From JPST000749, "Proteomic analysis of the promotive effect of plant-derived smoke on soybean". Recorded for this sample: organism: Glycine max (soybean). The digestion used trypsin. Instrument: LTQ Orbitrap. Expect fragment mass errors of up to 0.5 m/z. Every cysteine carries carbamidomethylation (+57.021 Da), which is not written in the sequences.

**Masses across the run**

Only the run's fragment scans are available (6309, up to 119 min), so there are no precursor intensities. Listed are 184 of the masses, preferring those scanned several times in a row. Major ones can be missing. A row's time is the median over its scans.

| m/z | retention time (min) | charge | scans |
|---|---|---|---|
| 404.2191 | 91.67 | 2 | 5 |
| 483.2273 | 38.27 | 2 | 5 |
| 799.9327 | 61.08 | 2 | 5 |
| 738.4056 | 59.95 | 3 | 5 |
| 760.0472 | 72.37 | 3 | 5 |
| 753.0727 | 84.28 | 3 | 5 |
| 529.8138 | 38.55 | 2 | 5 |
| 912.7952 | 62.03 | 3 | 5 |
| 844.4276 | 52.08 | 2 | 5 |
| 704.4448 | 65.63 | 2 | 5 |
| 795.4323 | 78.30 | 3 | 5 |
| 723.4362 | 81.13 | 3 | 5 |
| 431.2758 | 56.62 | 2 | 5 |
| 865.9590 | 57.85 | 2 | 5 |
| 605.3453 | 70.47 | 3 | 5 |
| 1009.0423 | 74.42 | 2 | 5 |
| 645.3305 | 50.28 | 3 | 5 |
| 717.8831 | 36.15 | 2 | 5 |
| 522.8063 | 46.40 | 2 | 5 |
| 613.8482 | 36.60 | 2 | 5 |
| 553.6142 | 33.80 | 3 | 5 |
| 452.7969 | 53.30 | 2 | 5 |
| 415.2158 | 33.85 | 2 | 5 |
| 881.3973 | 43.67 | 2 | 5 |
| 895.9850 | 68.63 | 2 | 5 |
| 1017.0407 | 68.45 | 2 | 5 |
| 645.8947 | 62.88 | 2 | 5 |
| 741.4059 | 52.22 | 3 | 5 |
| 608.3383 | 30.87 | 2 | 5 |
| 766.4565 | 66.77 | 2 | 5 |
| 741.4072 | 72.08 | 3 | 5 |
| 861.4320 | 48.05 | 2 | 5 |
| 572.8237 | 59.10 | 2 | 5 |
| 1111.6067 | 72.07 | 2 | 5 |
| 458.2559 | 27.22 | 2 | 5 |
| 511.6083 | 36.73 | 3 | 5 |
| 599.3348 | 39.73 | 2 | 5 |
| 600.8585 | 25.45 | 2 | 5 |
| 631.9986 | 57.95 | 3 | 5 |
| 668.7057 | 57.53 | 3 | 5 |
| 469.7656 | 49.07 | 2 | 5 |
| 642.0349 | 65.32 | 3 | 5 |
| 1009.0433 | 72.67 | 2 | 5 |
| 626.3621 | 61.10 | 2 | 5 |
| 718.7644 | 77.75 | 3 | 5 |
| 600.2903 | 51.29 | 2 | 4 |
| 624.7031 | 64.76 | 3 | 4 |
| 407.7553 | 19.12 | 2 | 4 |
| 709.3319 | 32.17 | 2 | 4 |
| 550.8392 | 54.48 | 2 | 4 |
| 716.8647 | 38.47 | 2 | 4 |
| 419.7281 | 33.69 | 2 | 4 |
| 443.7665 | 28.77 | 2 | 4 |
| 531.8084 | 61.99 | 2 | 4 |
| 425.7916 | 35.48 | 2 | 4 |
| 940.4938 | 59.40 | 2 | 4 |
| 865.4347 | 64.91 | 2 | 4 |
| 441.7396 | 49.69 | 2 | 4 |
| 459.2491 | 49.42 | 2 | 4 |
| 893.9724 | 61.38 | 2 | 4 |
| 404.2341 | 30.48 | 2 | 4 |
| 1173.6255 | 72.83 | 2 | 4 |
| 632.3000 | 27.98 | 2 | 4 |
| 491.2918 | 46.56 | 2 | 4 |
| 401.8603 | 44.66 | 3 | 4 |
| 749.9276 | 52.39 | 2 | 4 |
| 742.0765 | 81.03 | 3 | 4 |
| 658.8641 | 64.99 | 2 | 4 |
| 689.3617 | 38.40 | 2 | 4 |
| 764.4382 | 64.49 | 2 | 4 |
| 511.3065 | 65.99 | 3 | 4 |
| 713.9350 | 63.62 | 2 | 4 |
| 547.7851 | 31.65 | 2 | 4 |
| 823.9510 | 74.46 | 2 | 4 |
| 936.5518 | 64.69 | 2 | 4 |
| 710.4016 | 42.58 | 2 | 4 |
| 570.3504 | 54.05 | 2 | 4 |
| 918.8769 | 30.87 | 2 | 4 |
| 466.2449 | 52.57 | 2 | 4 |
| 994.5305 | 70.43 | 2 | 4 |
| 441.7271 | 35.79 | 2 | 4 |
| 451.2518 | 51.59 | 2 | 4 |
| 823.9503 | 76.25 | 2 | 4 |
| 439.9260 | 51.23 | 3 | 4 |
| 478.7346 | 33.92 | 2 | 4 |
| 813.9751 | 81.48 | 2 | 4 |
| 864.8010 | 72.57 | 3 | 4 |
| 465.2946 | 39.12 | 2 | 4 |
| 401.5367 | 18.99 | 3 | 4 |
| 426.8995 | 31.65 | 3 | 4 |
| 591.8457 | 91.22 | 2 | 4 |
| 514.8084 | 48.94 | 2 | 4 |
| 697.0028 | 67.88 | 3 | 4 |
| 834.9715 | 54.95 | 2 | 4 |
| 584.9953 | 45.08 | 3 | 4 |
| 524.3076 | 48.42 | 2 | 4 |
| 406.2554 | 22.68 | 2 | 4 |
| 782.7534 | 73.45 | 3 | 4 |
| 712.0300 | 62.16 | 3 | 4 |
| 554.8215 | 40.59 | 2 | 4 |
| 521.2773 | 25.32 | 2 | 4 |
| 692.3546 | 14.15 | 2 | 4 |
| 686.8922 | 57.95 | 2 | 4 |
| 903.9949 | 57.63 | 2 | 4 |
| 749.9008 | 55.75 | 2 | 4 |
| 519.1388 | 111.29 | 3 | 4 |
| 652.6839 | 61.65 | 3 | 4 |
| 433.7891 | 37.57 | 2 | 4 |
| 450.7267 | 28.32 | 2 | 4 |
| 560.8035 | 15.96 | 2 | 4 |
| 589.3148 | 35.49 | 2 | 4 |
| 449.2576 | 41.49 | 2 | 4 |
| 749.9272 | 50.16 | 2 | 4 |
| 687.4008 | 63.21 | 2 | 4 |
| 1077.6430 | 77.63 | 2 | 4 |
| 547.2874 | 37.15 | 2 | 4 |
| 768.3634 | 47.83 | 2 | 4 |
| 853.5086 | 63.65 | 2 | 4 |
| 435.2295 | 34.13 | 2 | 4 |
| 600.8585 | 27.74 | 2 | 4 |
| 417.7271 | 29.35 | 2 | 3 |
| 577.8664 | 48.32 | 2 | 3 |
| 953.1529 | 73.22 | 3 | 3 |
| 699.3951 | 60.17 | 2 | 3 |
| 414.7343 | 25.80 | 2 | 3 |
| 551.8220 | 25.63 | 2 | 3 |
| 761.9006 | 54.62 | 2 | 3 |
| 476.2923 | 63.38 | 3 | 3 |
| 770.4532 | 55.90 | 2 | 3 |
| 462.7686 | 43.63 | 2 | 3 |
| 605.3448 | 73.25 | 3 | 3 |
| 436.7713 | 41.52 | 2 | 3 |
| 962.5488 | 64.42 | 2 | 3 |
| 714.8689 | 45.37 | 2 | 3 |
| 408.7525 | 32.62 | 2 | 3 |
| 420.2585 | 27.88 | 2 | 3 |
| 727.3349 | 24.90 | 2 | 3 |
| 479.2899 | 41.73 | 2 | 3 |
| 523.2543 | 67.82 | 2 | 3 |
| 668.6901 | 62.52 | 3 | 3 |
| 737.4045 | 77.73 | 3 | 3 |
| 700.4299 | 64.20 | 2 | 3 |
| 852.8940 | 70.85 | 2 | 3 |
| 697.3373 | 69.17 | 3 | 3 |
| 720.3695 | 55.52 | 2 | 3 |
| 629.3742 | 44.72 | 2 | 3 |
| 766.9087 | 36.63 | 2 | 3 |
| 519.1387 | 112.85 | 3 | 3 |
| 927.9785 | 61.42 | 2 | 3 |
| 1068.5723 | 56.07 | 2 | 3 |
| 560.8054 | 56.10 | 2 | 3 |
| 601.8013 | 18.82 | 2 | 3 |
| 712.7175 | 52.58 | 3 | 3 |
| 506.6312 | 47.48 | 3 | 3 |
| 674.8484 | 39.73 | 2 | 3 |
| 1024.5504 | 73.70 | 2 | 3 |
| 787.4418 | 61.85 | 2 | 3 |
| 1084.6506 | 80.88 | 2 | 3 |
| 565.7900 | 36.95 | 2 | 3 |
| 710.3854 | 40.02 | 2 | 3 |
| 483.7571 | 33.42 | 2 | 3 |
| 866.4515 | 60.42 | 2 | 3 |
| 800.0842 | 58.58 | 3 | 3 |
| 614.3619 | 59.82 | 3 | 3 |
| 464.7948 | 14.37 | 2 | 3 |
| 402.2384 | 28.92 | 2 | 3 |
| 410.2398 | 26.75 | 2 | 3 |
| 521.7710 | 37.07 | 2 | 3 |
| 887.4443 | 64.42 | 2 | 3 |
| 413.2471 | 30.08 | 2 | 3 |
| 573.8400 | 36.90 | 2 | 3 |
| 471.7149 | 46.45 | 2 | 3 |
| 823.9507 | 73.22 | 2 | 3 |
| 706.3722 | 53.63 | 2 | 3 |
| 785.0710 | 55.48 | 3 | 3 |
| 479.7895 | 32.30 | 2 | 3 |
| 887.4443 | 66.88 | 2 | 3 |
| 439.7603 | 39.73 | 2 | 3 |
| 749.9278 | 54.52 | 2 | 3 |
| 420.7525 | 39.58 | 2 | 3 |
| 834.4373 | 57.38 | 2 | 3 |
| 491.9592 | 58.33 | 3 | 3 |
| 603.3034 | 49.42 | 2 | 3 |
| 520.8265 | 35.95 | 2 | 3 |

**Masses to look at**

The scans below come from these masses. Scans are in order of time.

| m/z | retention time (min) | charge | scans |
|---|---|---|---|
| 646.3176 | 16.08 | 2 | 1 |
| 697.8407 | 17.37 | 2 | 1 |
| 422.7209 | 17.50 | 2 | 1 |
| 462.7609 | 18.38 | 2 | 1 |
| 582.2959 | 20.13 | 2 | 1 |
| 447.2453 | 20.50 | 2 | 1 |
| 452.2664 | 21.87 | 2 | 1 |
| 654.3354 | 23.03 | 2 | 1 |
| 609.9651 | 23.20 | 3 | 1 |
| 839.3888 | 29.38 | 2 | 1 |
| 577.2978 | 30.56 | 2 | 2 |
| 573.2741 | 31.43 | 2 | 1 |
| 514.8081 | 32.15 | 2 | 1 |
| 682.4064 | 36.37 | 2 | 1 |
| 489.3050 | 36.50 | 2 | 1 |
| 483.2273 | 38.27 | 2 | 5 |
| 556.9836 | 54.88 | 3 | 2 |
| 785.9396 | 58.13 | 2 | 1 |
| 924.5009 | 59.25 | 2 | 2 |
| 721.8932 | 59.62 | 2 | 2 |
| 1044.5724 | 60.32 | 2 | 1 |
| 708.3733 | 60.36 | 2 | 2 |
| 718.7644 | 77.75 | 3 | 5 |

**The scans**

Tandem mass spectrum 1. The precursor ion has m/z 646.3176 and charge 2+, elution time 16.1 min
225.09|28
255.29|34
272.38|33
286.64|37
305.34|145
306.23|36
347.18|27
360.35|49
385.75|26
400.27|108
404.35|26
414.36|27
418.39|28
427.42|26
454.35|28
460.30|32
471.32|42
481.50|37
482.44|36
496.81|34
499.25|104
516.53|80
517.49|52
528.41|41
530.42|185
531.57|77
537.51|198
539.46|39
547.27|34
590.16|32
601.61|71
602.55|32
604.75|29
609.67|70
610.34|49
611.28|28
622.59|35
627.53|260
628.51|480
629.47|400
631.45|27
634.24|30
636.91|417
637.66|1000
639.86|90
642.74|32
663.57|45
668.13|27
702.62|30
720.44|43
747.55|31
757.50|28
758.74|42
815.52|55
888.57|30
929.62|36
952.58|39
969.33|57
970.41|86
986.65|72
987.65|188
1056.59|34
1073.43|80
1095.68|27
Possible identities:
1. AFSGNGEGPAVGTK (near certain)
Peak labels: 305.34: y3, 404.35: y4, 460.30: b5-NH3, 537.51: y12^2, 629.47: y7, 637.66: precursor-H2O^2, 720.44: b8, 815.52: y9, 888.57: b10, 929.62: y10, 986.65: y11, 987.65: b11, 1056.59: y12-NH3

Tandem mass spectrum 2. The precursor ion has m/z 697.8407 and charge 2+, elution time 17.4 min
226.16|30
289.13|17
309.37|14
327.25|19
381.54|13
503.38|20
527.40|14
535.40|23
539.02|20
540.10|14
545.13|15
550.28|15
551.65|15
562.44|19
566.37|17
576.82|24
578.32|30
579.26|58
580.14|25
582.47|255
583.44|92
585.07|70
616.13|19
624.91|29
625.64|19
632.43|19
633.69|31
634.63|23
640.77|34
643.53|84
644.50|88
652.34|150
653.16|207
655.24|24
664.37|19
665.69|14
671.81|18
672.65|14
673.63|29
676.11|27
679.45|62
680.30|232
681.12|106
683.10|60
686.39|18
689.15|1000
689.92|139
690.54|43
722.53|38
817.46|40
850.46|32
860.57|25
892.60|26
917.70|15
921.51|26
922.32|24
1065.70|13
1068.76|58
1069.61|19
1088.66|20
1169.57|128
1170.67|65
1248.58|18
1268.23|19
Possible identities:
1. PQTFAQCTQSVK (near certain)
Peak labels: 226.16: b2, 655.24: b6-H2O, 689.15: precursor-H2O^2, 722.53: y6, 850.46: y7, 921.51: y8, 1169.57: y10, 1170.67: y10 iso1, 1248.58: b11

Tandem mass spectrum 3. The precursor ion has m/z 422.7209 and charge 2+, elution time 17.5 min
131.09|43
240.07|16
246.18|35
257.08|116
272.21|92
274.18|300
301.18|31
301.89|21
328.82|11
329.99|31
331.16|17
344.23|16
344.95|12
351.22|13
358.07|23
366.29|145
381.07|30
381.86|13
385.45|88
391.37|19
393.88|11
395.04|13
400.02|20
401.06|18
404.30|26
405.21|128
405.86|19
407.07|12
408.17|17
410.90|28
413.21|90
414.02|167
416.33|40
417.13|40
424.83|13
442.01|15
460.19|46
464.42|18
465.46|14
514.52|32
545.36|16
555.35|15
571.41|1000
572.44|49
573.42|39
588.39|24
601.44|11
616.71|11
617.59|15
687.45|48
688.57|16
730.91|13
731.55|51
Possible identities:
1. LCGEIPR (near certain)
Peak labels: 246.18: a2, 272.21: y2, 274.18: b2, 366.29: y6^2, 385.45: y3, 414.02: precursor-H2O^2, 460.19: b4, 514.52: y4, 571.41: y5, 572.44: y5 iso1, 731.55: y6

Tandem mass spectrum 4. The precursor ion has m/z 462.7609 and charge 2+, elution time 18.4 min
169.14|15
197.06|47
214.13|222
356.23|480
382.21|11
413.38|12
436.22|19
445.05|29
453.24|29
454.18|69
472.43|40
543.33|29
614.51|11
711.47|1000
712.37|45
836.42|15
Possible identities:
1. VNPAAPLDK (near certain)
Peak labels: 197.06: b2-NH3, 214.13: b2, 356.23: y7^2, 382.21: b4, 436.22: b5-NH3, 453.24: b5, 472.43: y4, 543.33: y5, 711.47: y7, 712.37: y7 iso1

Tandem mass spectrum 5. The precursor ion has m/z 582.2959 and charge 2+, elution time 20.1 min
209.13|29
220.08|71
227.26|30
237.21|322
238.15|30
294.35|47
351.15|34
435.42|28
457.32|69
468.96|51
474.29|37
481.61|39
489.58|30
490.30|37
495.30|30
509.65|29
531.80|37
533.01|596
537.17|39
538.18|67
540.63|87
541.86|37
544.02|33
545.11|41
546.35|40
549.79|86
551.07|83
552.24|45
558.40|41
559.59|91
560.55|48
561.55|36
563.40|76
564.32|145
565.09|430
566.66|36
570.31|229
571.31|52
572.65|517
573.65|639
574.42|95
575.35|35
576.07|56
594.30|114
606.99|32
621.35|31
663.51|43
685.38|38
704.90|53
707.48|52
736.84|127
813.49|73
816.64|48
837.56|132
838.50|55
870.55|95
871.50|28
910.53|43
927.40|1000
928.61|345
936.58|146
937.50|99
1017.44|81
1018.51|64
Possible identities:
1. VHNQDLYFK (near certain)
Peak labels: 209.13: a2, 237.21: b2, 294.35: y2, 351.15: b3, 457.32: y3, 533.01: y8^2, 570.31: y4, 571.31: y4 iso1, 573.65: precursor-H2O^2, 594.30: b5, 685.38: y5, 707.48: b6, 813.49: y6, 870.55: b7, 871.50: b7 iso1, 910.53: y7-NH3, 927.40: y7, 1017.44: b8, 1018.51: b8 iso1

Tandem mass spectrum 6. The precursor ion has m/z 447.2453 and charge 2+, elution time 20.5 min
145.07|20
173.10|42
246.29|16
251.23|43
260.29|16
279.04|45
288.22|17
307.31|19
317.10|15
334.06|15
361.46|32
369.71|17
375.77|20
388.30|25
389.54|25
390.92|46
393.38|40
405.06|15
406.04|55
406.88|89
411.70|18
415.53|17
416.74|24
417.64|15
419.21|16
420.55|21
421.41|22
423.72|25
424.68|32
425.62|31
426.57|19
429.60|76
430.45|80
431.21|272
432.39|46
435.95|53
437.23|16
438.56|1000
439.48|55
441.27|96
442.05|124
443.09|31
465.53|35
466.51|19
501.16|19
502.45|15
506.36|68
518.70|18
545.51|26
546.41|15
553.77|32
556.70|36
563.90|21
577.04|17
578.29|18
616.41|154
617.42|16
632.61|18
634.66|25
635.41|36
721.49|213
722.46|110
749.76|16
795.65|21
Possible identities:
1. TASGAIFAR (near certain)
Peak labels: 173.10: b2, 388.30: b5, 393.38: y3, 438.56: precursor-H2O^2, 506.36: y4, 616.41: y6-H2O, 721.49: y7, 722.46: y7 iso1

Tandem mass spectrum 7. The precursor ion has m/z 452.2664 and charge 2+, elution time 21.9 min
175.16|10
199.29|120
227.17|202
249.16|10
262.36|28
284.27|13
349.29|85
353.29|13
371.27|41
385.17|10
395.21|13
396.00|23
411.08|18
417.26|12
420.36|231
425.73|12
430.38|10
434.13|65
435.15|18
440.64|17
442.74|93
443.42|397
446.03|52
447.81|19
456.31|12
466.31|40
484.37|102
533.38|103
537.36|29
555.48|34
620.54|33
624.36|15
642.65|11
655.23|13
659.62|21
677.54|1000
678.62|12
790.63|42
Possible identities:
1. ILGSLASSR (near certain)
Peak labels: 199.29: a2, 227.17: b2, 262.36: y2, 349.29: y3, 371.27: b4, 396.00: y8^2, 420.36: y4, 443.42: precursor-H2O^2, 466.31: b5-H2O, 484.37: b5, 533.38: y5, 537.36: b6-H2O, 555.48: b6, 620.54: y6, 659.62: y7-H2O, 677.54: y7, 678.62: y7 iso1, 790.63: y8

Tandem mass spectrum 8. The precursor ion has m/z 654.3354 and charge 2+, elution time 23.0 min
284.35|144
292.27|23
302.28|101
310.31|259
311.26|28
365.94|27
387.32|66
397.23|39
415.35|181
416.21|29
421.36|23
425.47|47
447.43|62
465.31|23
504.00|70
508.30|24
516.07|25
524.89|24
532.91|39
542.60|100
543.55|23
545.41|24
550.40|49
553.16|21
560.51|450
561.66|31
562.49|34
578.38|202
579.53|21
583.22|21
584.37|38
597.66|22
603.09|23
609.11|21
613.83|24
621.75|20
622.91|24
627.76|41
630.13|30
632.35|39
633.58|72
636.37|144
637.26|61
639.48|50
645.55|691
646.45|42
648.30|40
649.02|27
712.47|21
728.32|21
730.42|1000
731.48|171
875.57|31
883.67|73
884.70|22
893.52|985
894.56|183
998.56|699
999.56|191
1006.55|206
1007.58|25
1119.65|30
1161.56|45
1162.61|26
Possible identities:
1. STLIYPAHDYK (near certain)
Peak labels: 284.35: b3-H2O, 292.27: y2-H2O, 302.28: b3, 310.31: y2, 387.32: a4, 415.35: b4, 416.21: b4 iso1, 545.41: y4-NH3, 550.40: a5, 560.51: y9^2, 562.49: y4, 578.38: b5, 579.53: b5 iso1, 645.55: precursor-H2O^2, 712.47: y6-H2O, 730.42: y6, 731.48: y6 iso1, 875.57: y7-H2O, 883.67: b8, 884.70: b8 iso1, 893.52: y7, 894.56: y7 iso1, 998.56: b9, 999.56: b9 iso1, 1006.55: y8, 1007.58: y8 iso1, 1119.65: y9, 1161.56: b10, 1162.61: b10 iso1

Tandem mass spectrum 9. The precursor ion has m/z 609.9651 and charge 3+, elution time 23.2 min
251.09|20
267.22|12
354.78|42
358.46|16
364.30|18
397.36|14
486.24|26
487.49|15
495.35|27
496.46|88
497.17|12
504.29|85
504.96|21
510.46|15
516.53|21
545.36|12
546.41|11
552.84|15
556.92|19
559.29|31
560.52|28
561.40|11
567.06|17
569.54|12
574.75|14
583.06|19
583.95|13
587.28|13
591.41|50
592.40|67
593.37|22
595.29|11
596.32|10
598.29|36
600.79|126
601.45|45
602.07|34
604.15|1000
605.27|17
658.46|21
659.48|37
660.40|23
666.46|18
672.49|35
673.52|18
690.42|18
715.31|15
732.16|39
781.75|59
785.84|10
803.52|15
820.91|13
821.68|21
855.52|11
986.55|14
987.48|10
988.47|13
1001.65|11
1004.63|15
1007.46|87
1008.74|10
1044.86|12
Possible identities:
1. EHVMNPLPQATNPDHK (near certain)
Peak labels: 354.78: b6^2, 496.46: y4, 504.29: y9^2, 559.29: b10^2, 592.40: y5-H2O, 604.15: precursor-H2O^3, 732.16: y13^2, 781.75: y14^2, 821.68: b7, 1007.46: y9

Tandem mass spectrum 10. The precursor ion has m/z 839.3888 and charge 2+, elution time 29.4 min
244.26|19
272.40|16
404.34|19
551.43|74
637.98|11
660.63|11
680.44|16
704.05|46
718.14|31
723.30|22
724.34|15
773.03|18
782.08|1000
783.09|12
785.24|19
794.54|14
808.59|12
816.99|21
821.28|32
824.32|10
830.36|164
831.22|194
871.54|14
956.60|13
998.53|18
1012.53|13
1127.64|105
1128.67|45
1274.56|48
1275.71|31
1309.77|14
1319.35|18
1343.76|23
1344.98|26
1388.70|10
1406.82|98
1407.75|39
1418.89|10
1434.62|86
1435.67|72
Possible identities:
1. DRPPQEFQEFCPK (near certain)
Peak labels: 551.43: y4, 680.44: y5, 704.05: y11^2, 718.14: b11^2, 723.30: b6, 782.08: y12^2, 830.36: precursor-H2O^2, 998.53: b8, 1127.64: b9, 1128.67: b9 iso1, 1274.56: b10, 1275.71: b10 iso1, 1406.82: y11, 1407.75: y11 iso1, 1434.62: b11, 1435.67: b11 iso1

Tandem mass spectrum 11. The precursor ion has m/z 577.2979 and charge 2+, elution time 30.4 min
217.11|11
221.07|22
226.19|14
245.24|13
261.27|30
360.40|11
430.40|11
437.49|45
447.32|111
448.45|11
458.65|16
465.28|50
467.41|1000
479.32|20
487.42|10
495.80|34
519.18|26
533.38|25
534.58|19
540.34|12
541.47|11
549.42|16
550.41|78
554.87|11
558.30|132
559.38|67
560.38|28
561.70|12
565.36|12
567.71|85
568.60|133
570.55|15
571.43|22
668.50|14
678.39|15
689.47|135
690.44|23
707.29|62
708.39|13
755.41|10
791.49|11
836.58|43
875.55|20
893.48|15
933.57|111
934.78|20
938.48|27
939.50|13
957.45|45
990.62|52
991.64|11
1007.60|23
Possible identities:
1. YGPFIESVNK (near certain)
Peak labels: 221.07: b2, 261.27: y2, 447.32: y4 or b4-H2O, 465.28: b4, 467.41: y8^2, 495.80: y9^2, 550.41: a5, 558.30: y5-H2O, 568.60: precursor-H2O^2, 689.47: y6, 690.44: y6 iso1, 707.29: b6, 708.39: b6 iso1, 836.58: y7, 875.55: b8-H2O, 933.57: y8, 1007.60: b9

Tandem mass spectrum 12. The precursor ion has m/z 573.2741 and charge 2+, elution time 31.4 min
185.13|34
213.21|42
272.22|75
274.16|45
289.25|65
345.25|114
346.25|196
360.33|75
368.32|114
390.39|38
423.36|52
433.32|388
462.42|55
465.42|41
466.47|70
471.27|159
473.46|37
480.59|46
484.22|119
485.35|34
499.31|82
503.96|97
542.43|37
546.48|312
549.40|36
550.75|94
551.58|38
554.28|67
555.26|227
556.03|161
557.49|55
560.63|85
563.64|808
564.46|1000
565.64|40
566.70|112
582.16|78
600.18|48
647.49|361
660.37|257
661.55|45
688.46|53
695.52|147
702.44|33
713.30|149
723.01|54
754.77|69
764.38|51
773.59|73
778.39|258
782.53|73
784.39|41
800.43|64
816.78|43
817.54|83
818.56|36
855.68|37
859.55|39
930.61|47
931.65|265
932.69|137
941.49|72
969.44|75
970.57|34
Possible identities:
1. FGYMTLSGNR (near certain)
Peak labels: 272.22: y2-NH3, 289.25: y2, 346.25: y3, 368.32: b3, 433.32: y4, 471.27: a4 or y8^2, 499.31: b4, 546.48: y5, 564.46: precursor-H2O^2, 647.49: y6, 695.52: b6-H2O, 713.30: b6, 778.39: y7, 782.53: b7-H2O, 800.43: b7, 941.49: y8

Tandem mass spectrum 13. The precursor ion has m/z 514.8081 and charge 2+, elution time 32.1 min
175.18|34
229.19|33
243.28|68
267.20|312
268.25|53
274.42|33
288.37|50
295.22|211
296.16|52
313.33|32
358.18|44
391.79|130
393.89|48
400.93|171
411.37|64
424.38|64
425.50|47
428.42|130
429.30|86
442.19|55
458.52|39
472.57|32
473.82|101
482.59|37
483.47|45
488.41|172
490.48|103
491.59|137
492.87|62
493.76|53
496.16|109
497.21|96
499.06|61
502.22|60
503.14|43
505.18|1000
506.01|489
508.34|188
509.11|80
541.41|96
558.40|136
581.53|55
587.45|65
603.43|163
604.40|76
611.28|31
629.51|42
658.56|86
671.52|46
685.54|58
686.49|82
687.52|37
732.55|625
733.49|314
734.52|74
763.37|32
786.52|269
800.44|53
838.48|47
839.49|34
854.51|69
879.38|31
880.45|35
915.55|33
Possible identities:
1. IEQAVSLLR (near certain)
Peak labels: 175.18: y1, 243.28: b2, 288.37: y2, 424.38: b4-H2O, 488.41: y4, 541.41: b5, 587.45: y5, 658.56: y6, 786.52: y7, 854.51: b8, 915.55: y8

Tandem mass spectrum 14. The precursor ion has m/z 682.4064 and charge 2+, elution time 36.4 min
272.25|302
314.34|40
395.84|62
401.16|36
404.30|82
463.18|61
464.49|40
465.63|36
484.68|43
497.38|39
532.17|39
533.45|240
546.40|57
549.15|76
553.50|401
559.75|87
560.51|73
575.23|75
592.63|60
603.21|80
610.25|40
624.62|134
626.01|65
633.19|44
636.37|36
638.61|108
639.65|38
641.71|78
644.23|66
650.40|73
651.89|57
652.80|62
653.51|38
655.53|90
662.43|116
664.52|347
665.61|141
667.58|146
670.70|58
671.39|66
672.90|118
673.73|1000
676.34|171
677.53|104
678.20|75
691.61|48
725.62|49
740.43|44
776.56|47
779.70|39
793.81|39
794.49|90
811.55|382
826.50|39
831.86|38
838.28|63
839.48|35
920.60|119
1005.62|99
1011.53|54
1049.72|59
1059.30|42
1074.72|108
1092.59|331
Possible identities:
1. LAQLVNTAPAIPR (near certain)
Peak labels: 272.25: y2, 497.38: a5, 553.50: y5, 624.62: y6, 673.73: precursor-H2O^2, 725.62: y7, 740.43: b7, 794.49: b8-NH3, 811.55: b8, 920.60: y9-H2O, 1074.72: b11-H2O, 1092.59: b11

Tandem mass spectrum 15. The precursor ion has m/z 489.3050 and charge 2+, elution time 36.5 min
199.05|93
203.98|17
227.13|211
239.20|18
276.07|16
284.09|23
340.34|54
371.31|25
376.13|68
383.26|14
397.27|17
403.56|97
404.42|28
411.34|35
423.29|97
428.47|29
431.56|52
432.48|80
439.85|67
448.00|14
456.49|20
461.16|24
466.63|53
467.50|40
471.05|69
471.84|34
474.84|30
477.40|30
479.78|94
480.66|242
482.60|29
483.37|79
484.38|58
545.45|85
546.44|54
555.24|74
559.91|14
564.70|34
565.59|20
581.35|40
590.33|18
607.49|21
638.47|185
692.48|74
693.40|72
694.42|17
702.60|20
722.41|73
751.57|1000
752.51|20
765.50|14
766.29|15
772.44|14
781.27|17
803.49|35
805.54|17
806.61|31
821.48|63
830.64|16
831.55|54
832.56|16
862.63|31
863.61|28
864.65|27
Possible identities:
1. LLIQSLYK (toss-up)
2. ILLGYSAIK (long shot)
Peak labels under the best match: 199.05: a2, 227.13: b2, 340.34: b3, 423.29: y3, 480.66: precursor-H2O^2, 638.47: y5, 751.57: y6, 752.51: y6 iso1, 831.55: b7, 832.56: b7 iso1

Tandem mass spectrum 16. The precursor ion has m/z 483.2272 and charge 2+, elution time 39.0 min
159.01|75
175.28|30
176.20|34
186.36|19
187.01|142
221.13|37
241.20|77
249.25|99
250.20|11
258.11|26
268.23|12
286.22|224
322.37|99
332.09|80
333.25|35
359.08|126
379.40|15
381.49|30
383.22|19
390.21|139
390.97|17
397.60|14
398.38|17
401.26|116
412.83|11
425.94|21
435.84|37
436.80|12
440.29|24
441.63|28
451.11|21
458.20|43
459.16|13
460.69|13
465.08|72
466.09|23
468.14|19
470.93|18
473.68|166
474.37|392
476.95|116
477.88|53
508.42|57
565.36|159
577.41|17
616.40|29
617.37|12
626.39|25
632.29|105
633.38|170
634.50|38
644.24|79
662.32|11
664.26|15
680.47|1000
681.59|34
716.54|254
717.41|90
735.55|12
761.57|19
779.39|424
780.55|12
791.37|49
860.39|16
Possible identities:
1. DAVDGWFR (near certain)
Peak labels: 175.28: y1, 187.01: b2, 258.11: a3, 286.22: b3, 322.37: y2, 390.21: y6^2, 401.26: b4, 425.94: y7^2, 440.29: b5-H2O, 458.20: b5, 459.16: b5 iso1, 474.37: precursor-H2O^2, 508.42: y3, 565.36: y4, 616.40: a6, 626.39: b6-H2O, 644.24: b6, 680.47: y5, 681.59: y5 iso1, 779.39: y6, 780.55: y6 iso1, 791.37: b7

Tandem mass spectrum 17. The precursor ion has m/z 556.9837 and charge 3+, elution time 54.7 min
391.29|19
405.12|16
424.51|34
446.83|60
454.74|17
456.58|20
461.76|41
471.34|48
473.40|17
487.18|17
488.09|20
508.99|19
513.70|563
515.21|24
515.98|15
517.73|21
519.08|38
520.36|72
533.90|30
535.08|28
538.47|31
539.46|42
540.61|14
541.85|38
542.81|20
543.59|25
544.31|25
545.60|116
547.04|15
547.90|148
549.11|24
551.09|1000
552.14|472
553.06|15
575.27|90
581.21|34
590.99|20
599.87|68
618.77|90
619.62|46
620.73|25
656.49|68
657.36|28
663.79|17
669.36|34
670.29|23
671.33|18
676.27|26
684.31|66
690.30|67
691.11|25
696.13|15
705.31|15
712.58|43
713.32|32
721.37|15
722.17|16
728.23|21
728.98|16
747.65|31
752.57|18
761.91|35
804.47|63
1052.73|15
Possible identities:
1. PYPIPPSIGNLPYLK (near certain)
Peak labels: 471.34: b4, 520.36: y4, 551.09: precursor-H2O^3, 575.27: b11^2, 599.87: y11^2, 656.49: y12^2, 804.47: y7

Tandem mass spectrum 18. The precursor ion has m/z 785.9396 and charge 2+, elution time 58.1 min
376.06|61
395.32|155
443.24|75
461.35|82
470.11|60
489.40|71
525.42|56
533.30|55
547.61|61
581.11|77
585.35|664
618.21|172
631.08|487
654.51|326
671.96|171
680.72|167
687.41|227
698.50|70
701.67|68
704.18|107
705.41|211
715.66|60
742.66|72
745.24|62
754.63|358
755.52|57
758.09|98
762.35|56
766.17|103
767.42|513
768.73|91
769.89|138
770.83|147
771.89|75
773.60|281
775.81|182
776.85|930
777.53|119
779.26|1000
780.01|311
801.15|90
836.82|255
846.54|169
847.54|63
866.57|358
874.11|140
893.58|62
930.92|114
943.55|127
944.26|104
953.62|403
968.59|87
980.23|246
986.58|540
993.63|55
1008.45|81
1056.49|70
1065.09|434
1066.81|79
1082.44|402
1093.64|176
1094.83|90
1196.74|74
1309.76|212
Possible identities:
1. IDFIESPALPILDK (near certain)
Peak labels: 461.35: a4, 489.40: b4, 585.35: y5, 618.21: b5, 671.96: y12^2, 687.41: b6-H2O, 698.50: y6, 705.41: b6, 776.85: precursor-H2O^2, 866.57: y8, 953.62: y9, 968.59: b9-H2O, 986.58: b9, 1082.44: y10, 1196.74: b11, 1309.76: b12

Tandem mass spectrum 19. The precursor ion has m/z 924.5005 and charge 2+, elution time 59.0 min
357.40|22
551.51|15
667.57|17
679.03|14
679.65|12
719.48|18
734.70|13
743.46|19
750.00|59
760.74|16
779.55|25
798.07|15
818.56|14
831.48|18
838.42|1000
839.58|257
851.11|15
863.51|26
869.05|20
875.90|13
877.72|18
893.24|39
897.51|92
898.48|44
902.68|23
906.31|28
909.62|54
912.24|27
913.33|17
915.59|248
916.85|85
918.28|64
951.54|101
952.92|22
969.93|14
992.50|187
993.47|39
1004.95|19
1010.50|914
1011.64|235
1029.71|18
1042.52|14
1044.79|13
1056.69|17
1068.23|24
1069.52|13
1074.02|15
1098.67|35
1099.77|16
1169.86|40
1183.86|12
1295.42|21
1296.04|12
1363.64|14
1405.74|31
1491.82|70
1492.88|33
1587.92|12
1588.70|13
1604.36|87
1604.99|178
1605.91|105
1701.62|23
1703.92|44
Possible identities:
1. VLSDTYAFIPPTWIPK (toss-up)
2. VISDTYAFIPPTWIPK (toss-up)
Peak labels under the best match: 357.40: y3, 838.42: y7, 839.58: y7 iso1, 897.51: b8, 898.48: b8 iso1, 915.59: precursor-H2O^2, 951.54: y8, 992.50: b9-H2O, 993.47: b9-H2O iso1, 1010.50: b9, 1011.64: b9 iso1, 1098.67: y9, 1099.77: y9 iso1, 1169.86: y10, 1491.82: b13, 1492.88: b13 iso1, 1604.99: b14, 1605.91: b14 iso1

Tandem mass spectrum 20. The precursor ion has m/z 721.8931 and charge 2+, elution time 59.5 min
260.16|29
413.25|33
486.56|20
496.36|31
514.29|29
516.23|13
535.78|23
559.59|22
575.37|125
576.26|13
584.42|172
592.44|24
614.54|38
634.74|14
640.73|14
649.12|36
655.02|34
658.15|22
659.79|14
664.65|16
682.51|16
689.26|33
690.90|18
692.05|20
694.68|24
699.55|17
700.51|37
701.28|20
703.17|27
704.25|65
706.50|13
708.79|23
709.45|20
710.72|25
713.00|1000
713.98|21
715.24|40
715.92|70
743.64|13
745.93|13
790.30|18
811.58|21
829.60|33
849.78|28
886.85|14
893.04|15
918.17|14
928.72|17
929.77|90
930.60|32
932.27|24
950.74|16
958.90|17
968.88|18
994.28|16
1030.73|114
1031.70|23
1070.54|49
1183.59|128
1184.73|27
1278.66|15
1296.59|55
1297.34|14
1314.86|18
Possible identities:
1. AGFHTWEQLILK (near certain)
Peak labels: 260.16: y2, 413.25: b4, 496.36: b5-H2O, 514.29: b5, 575.37: y9-H2O^2, 584.42: y9^2, 614.54: y5, 658.15: y10^2, 700.51: b6, 713.00: precursor-H2O^2, 811.58: b7-H2O, 829.60: b7, 929.77: y7, 930.60: y7 iso1, 1030.73: y8, 1031.70: y8 iso1, 1070.54: b9, 1183.59: b10, 1184.73: b10 iso1

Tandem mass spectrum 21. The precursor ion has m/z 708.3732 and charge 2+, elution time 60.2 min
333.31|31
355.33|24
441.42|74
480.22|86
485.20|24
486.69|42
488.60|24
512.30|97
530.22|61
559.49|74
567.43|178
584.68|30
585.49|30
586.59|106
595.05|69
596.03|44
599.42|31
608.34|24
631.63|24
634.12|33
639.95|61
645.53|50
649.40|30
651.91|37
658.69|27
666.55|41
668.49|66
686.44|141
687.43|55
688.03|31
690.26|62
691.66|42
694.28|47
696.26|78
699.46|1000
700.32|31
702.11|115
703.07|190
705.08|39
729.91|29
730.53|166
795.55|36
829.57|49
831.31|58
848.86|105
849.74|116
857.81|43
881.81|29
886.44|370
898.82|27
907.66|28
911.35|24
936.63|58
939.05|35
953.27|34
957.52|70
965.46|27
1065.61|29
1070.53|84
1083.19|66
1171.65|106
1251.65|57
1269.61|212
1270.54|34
Possible identities:
1. LMTLAGVYSFWK (near certain)
Peak labels: 333.31: y2, 441.42: b4-H2O, 480.22: y3, 512.30: b5-H2O, 530.22: b5, 567.43: y4, 586.59: y10^2, 668.49: b7-H2O, 686.44: b7, 687.43: b7 iso1, 699.46: precursor-H2O^2, 730.53: y5, 829.57: y6, 849.74: b8, 886.44: y7, 936.63: b9, 957.52: y8, 1065.61: b10-H2O, 1070.53: y9, 1171.65: y10, 1251.65: b11-H2O, 1269.61: b11, 1270.54: b11 iso1

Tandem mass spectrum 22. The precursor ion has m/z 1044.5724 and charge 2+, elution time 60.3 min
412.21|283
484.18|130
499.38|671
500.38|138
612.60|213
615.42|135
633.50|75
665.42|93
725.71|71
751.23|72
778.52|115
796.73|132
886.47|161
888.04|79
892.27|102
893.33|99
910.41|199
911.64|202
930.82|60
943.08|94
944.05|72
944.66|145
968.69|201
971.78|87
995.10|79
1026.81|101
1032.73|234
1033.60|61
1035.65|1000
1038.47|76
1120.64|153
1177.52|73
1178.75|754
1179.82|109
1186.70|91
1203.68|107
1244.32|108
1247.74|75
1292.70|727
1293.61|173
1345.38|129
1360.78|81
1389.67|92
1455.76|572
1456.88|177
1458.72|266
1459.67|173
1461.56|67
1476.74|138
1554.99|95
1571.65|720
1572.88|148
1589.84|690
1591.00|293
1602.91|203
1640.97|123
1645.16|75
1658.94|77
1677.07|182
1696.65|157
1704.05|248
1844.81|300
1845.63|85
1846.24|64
Possible identities:
1. ISIATFYNPIGDAIISPAPK (near certain)
Peak labels: 412.21: y4, 499.38: y5, 500.38: y5 iso1, 612.60: y6, 615.42: b6-H2O, 633.50: b6, 725.71: y7, 778.52: b7-H2O or y8-H2O, 796.73: y8, 888.04: y17^2, 910.41: b8, 911.64: y9, 944.66: y18^2, 968.69: y10, 1035.65: precursor-H2O^2, 1120.64: b10, 1177.52: b11, 1178.75: y12, 1179.82: y12 iso1, 1292.70: y13 or b12, 1455.76: y14, 1456.88: y14 iso1, 1458.72: b14-H2O, 1459.67: b14-H2O iso1, 1476.74: b14, 1589.84: b15, 1591.00: b15 iso1, 1602.91: y15, 1658.94: b16-H2O, 1677.07: b16, 1704.05: y16, 1844.81: b18, 1845.63: b18 iso1

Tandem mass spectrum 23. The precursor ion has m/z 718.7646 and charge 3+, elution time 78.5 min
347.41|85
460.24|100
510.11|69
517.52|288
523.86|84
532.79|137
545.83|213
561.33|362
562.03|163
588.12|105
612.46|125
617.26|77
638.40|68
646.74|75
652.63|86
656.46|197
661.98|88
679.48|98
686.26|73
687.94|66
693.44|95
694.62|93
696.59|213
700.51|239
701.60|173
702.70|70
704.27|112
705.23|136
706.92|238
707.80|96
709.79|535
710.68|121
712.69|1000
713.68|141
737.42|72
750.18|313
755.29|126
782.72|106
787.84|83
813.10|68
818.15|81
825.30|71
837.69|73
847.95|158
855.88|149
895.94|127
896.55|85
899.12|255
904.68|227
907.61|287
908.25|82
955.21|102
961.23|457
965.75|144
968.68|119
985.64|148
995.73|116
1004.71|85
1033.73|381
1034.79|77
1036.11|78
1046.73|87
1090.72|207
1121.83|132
Possible identities:
1. ALGVDTVPVLVGPVTYLLLSK (near certain)
Peak labels: 347.41: y3, 460.24: y4, 517.52: y9^2, 545.83: y10^2, 561.33: b12^2, 638.40: b7-H2O, 656.46: b7, 709.79: b15^2, 712.69: precursor-H2O^3, 750.18: y14^2, 782.72: b16-H2O^2, 837.69: y7, 904.68: b18^2, 907.61: y17^2, 961.23: b19^2, 965.75: b10, 985.64: y19^2, 1004.71: b20^2, 1033.73: y9, 1034.79: y9 iso1, 1090.72: y10, 1121.83: b12

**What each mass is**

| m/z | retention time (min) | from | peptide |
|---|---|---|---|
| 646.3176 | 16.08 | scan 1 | AFSGNGEGPAVGTK |
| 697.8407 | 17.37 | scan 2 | PQTFAQCTQSVK |
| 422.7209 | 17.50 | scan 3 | LCGEIPR |
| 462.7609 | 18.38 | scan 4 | VNPAAPLDK |
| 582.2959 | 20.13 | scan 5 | VHNQDLYFK |
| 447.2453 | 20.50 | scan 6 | TASGAIFAR |
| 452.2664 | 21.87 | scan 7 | ILGSLASSR |
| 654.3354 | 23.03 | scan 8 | STLIYPAHDYK |
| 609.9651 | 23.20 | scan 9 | EHVMNPLPQATNPDHK |
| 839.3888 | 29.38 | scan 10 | DRPPQEFQEFCPK |
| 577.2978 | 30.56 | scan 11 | YGPFIESVNK |
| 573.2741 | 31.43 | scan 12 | FGYMTLSGNR |
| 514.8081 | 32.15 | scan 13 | IEQAVSLLR |
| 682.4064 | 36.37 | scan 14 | LAQLVNTAPAIPR |
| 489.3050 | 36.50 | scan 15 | LLIQSLYK (only a guess) |
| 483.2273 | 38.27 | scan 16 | DAVDGWFR |
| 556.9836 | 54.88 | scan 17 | PYPIPPSIGNLPYLK |
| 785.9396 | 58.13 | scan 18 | IDFIESPALPILDK |
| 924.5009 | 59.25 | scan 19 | VLSDTYAFIPPTWIPK (I or L uncertain) |
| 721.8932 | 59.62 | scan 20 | AGFHTWEQLILK |
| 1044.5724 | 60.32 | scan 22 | ISIATFYNPIGDAIISPAPK |
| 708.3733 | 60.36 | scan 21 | LMTLAGVYSFWK |
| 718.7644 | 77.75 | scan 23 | ALGVDTVPVLVGPVTYLLLSK |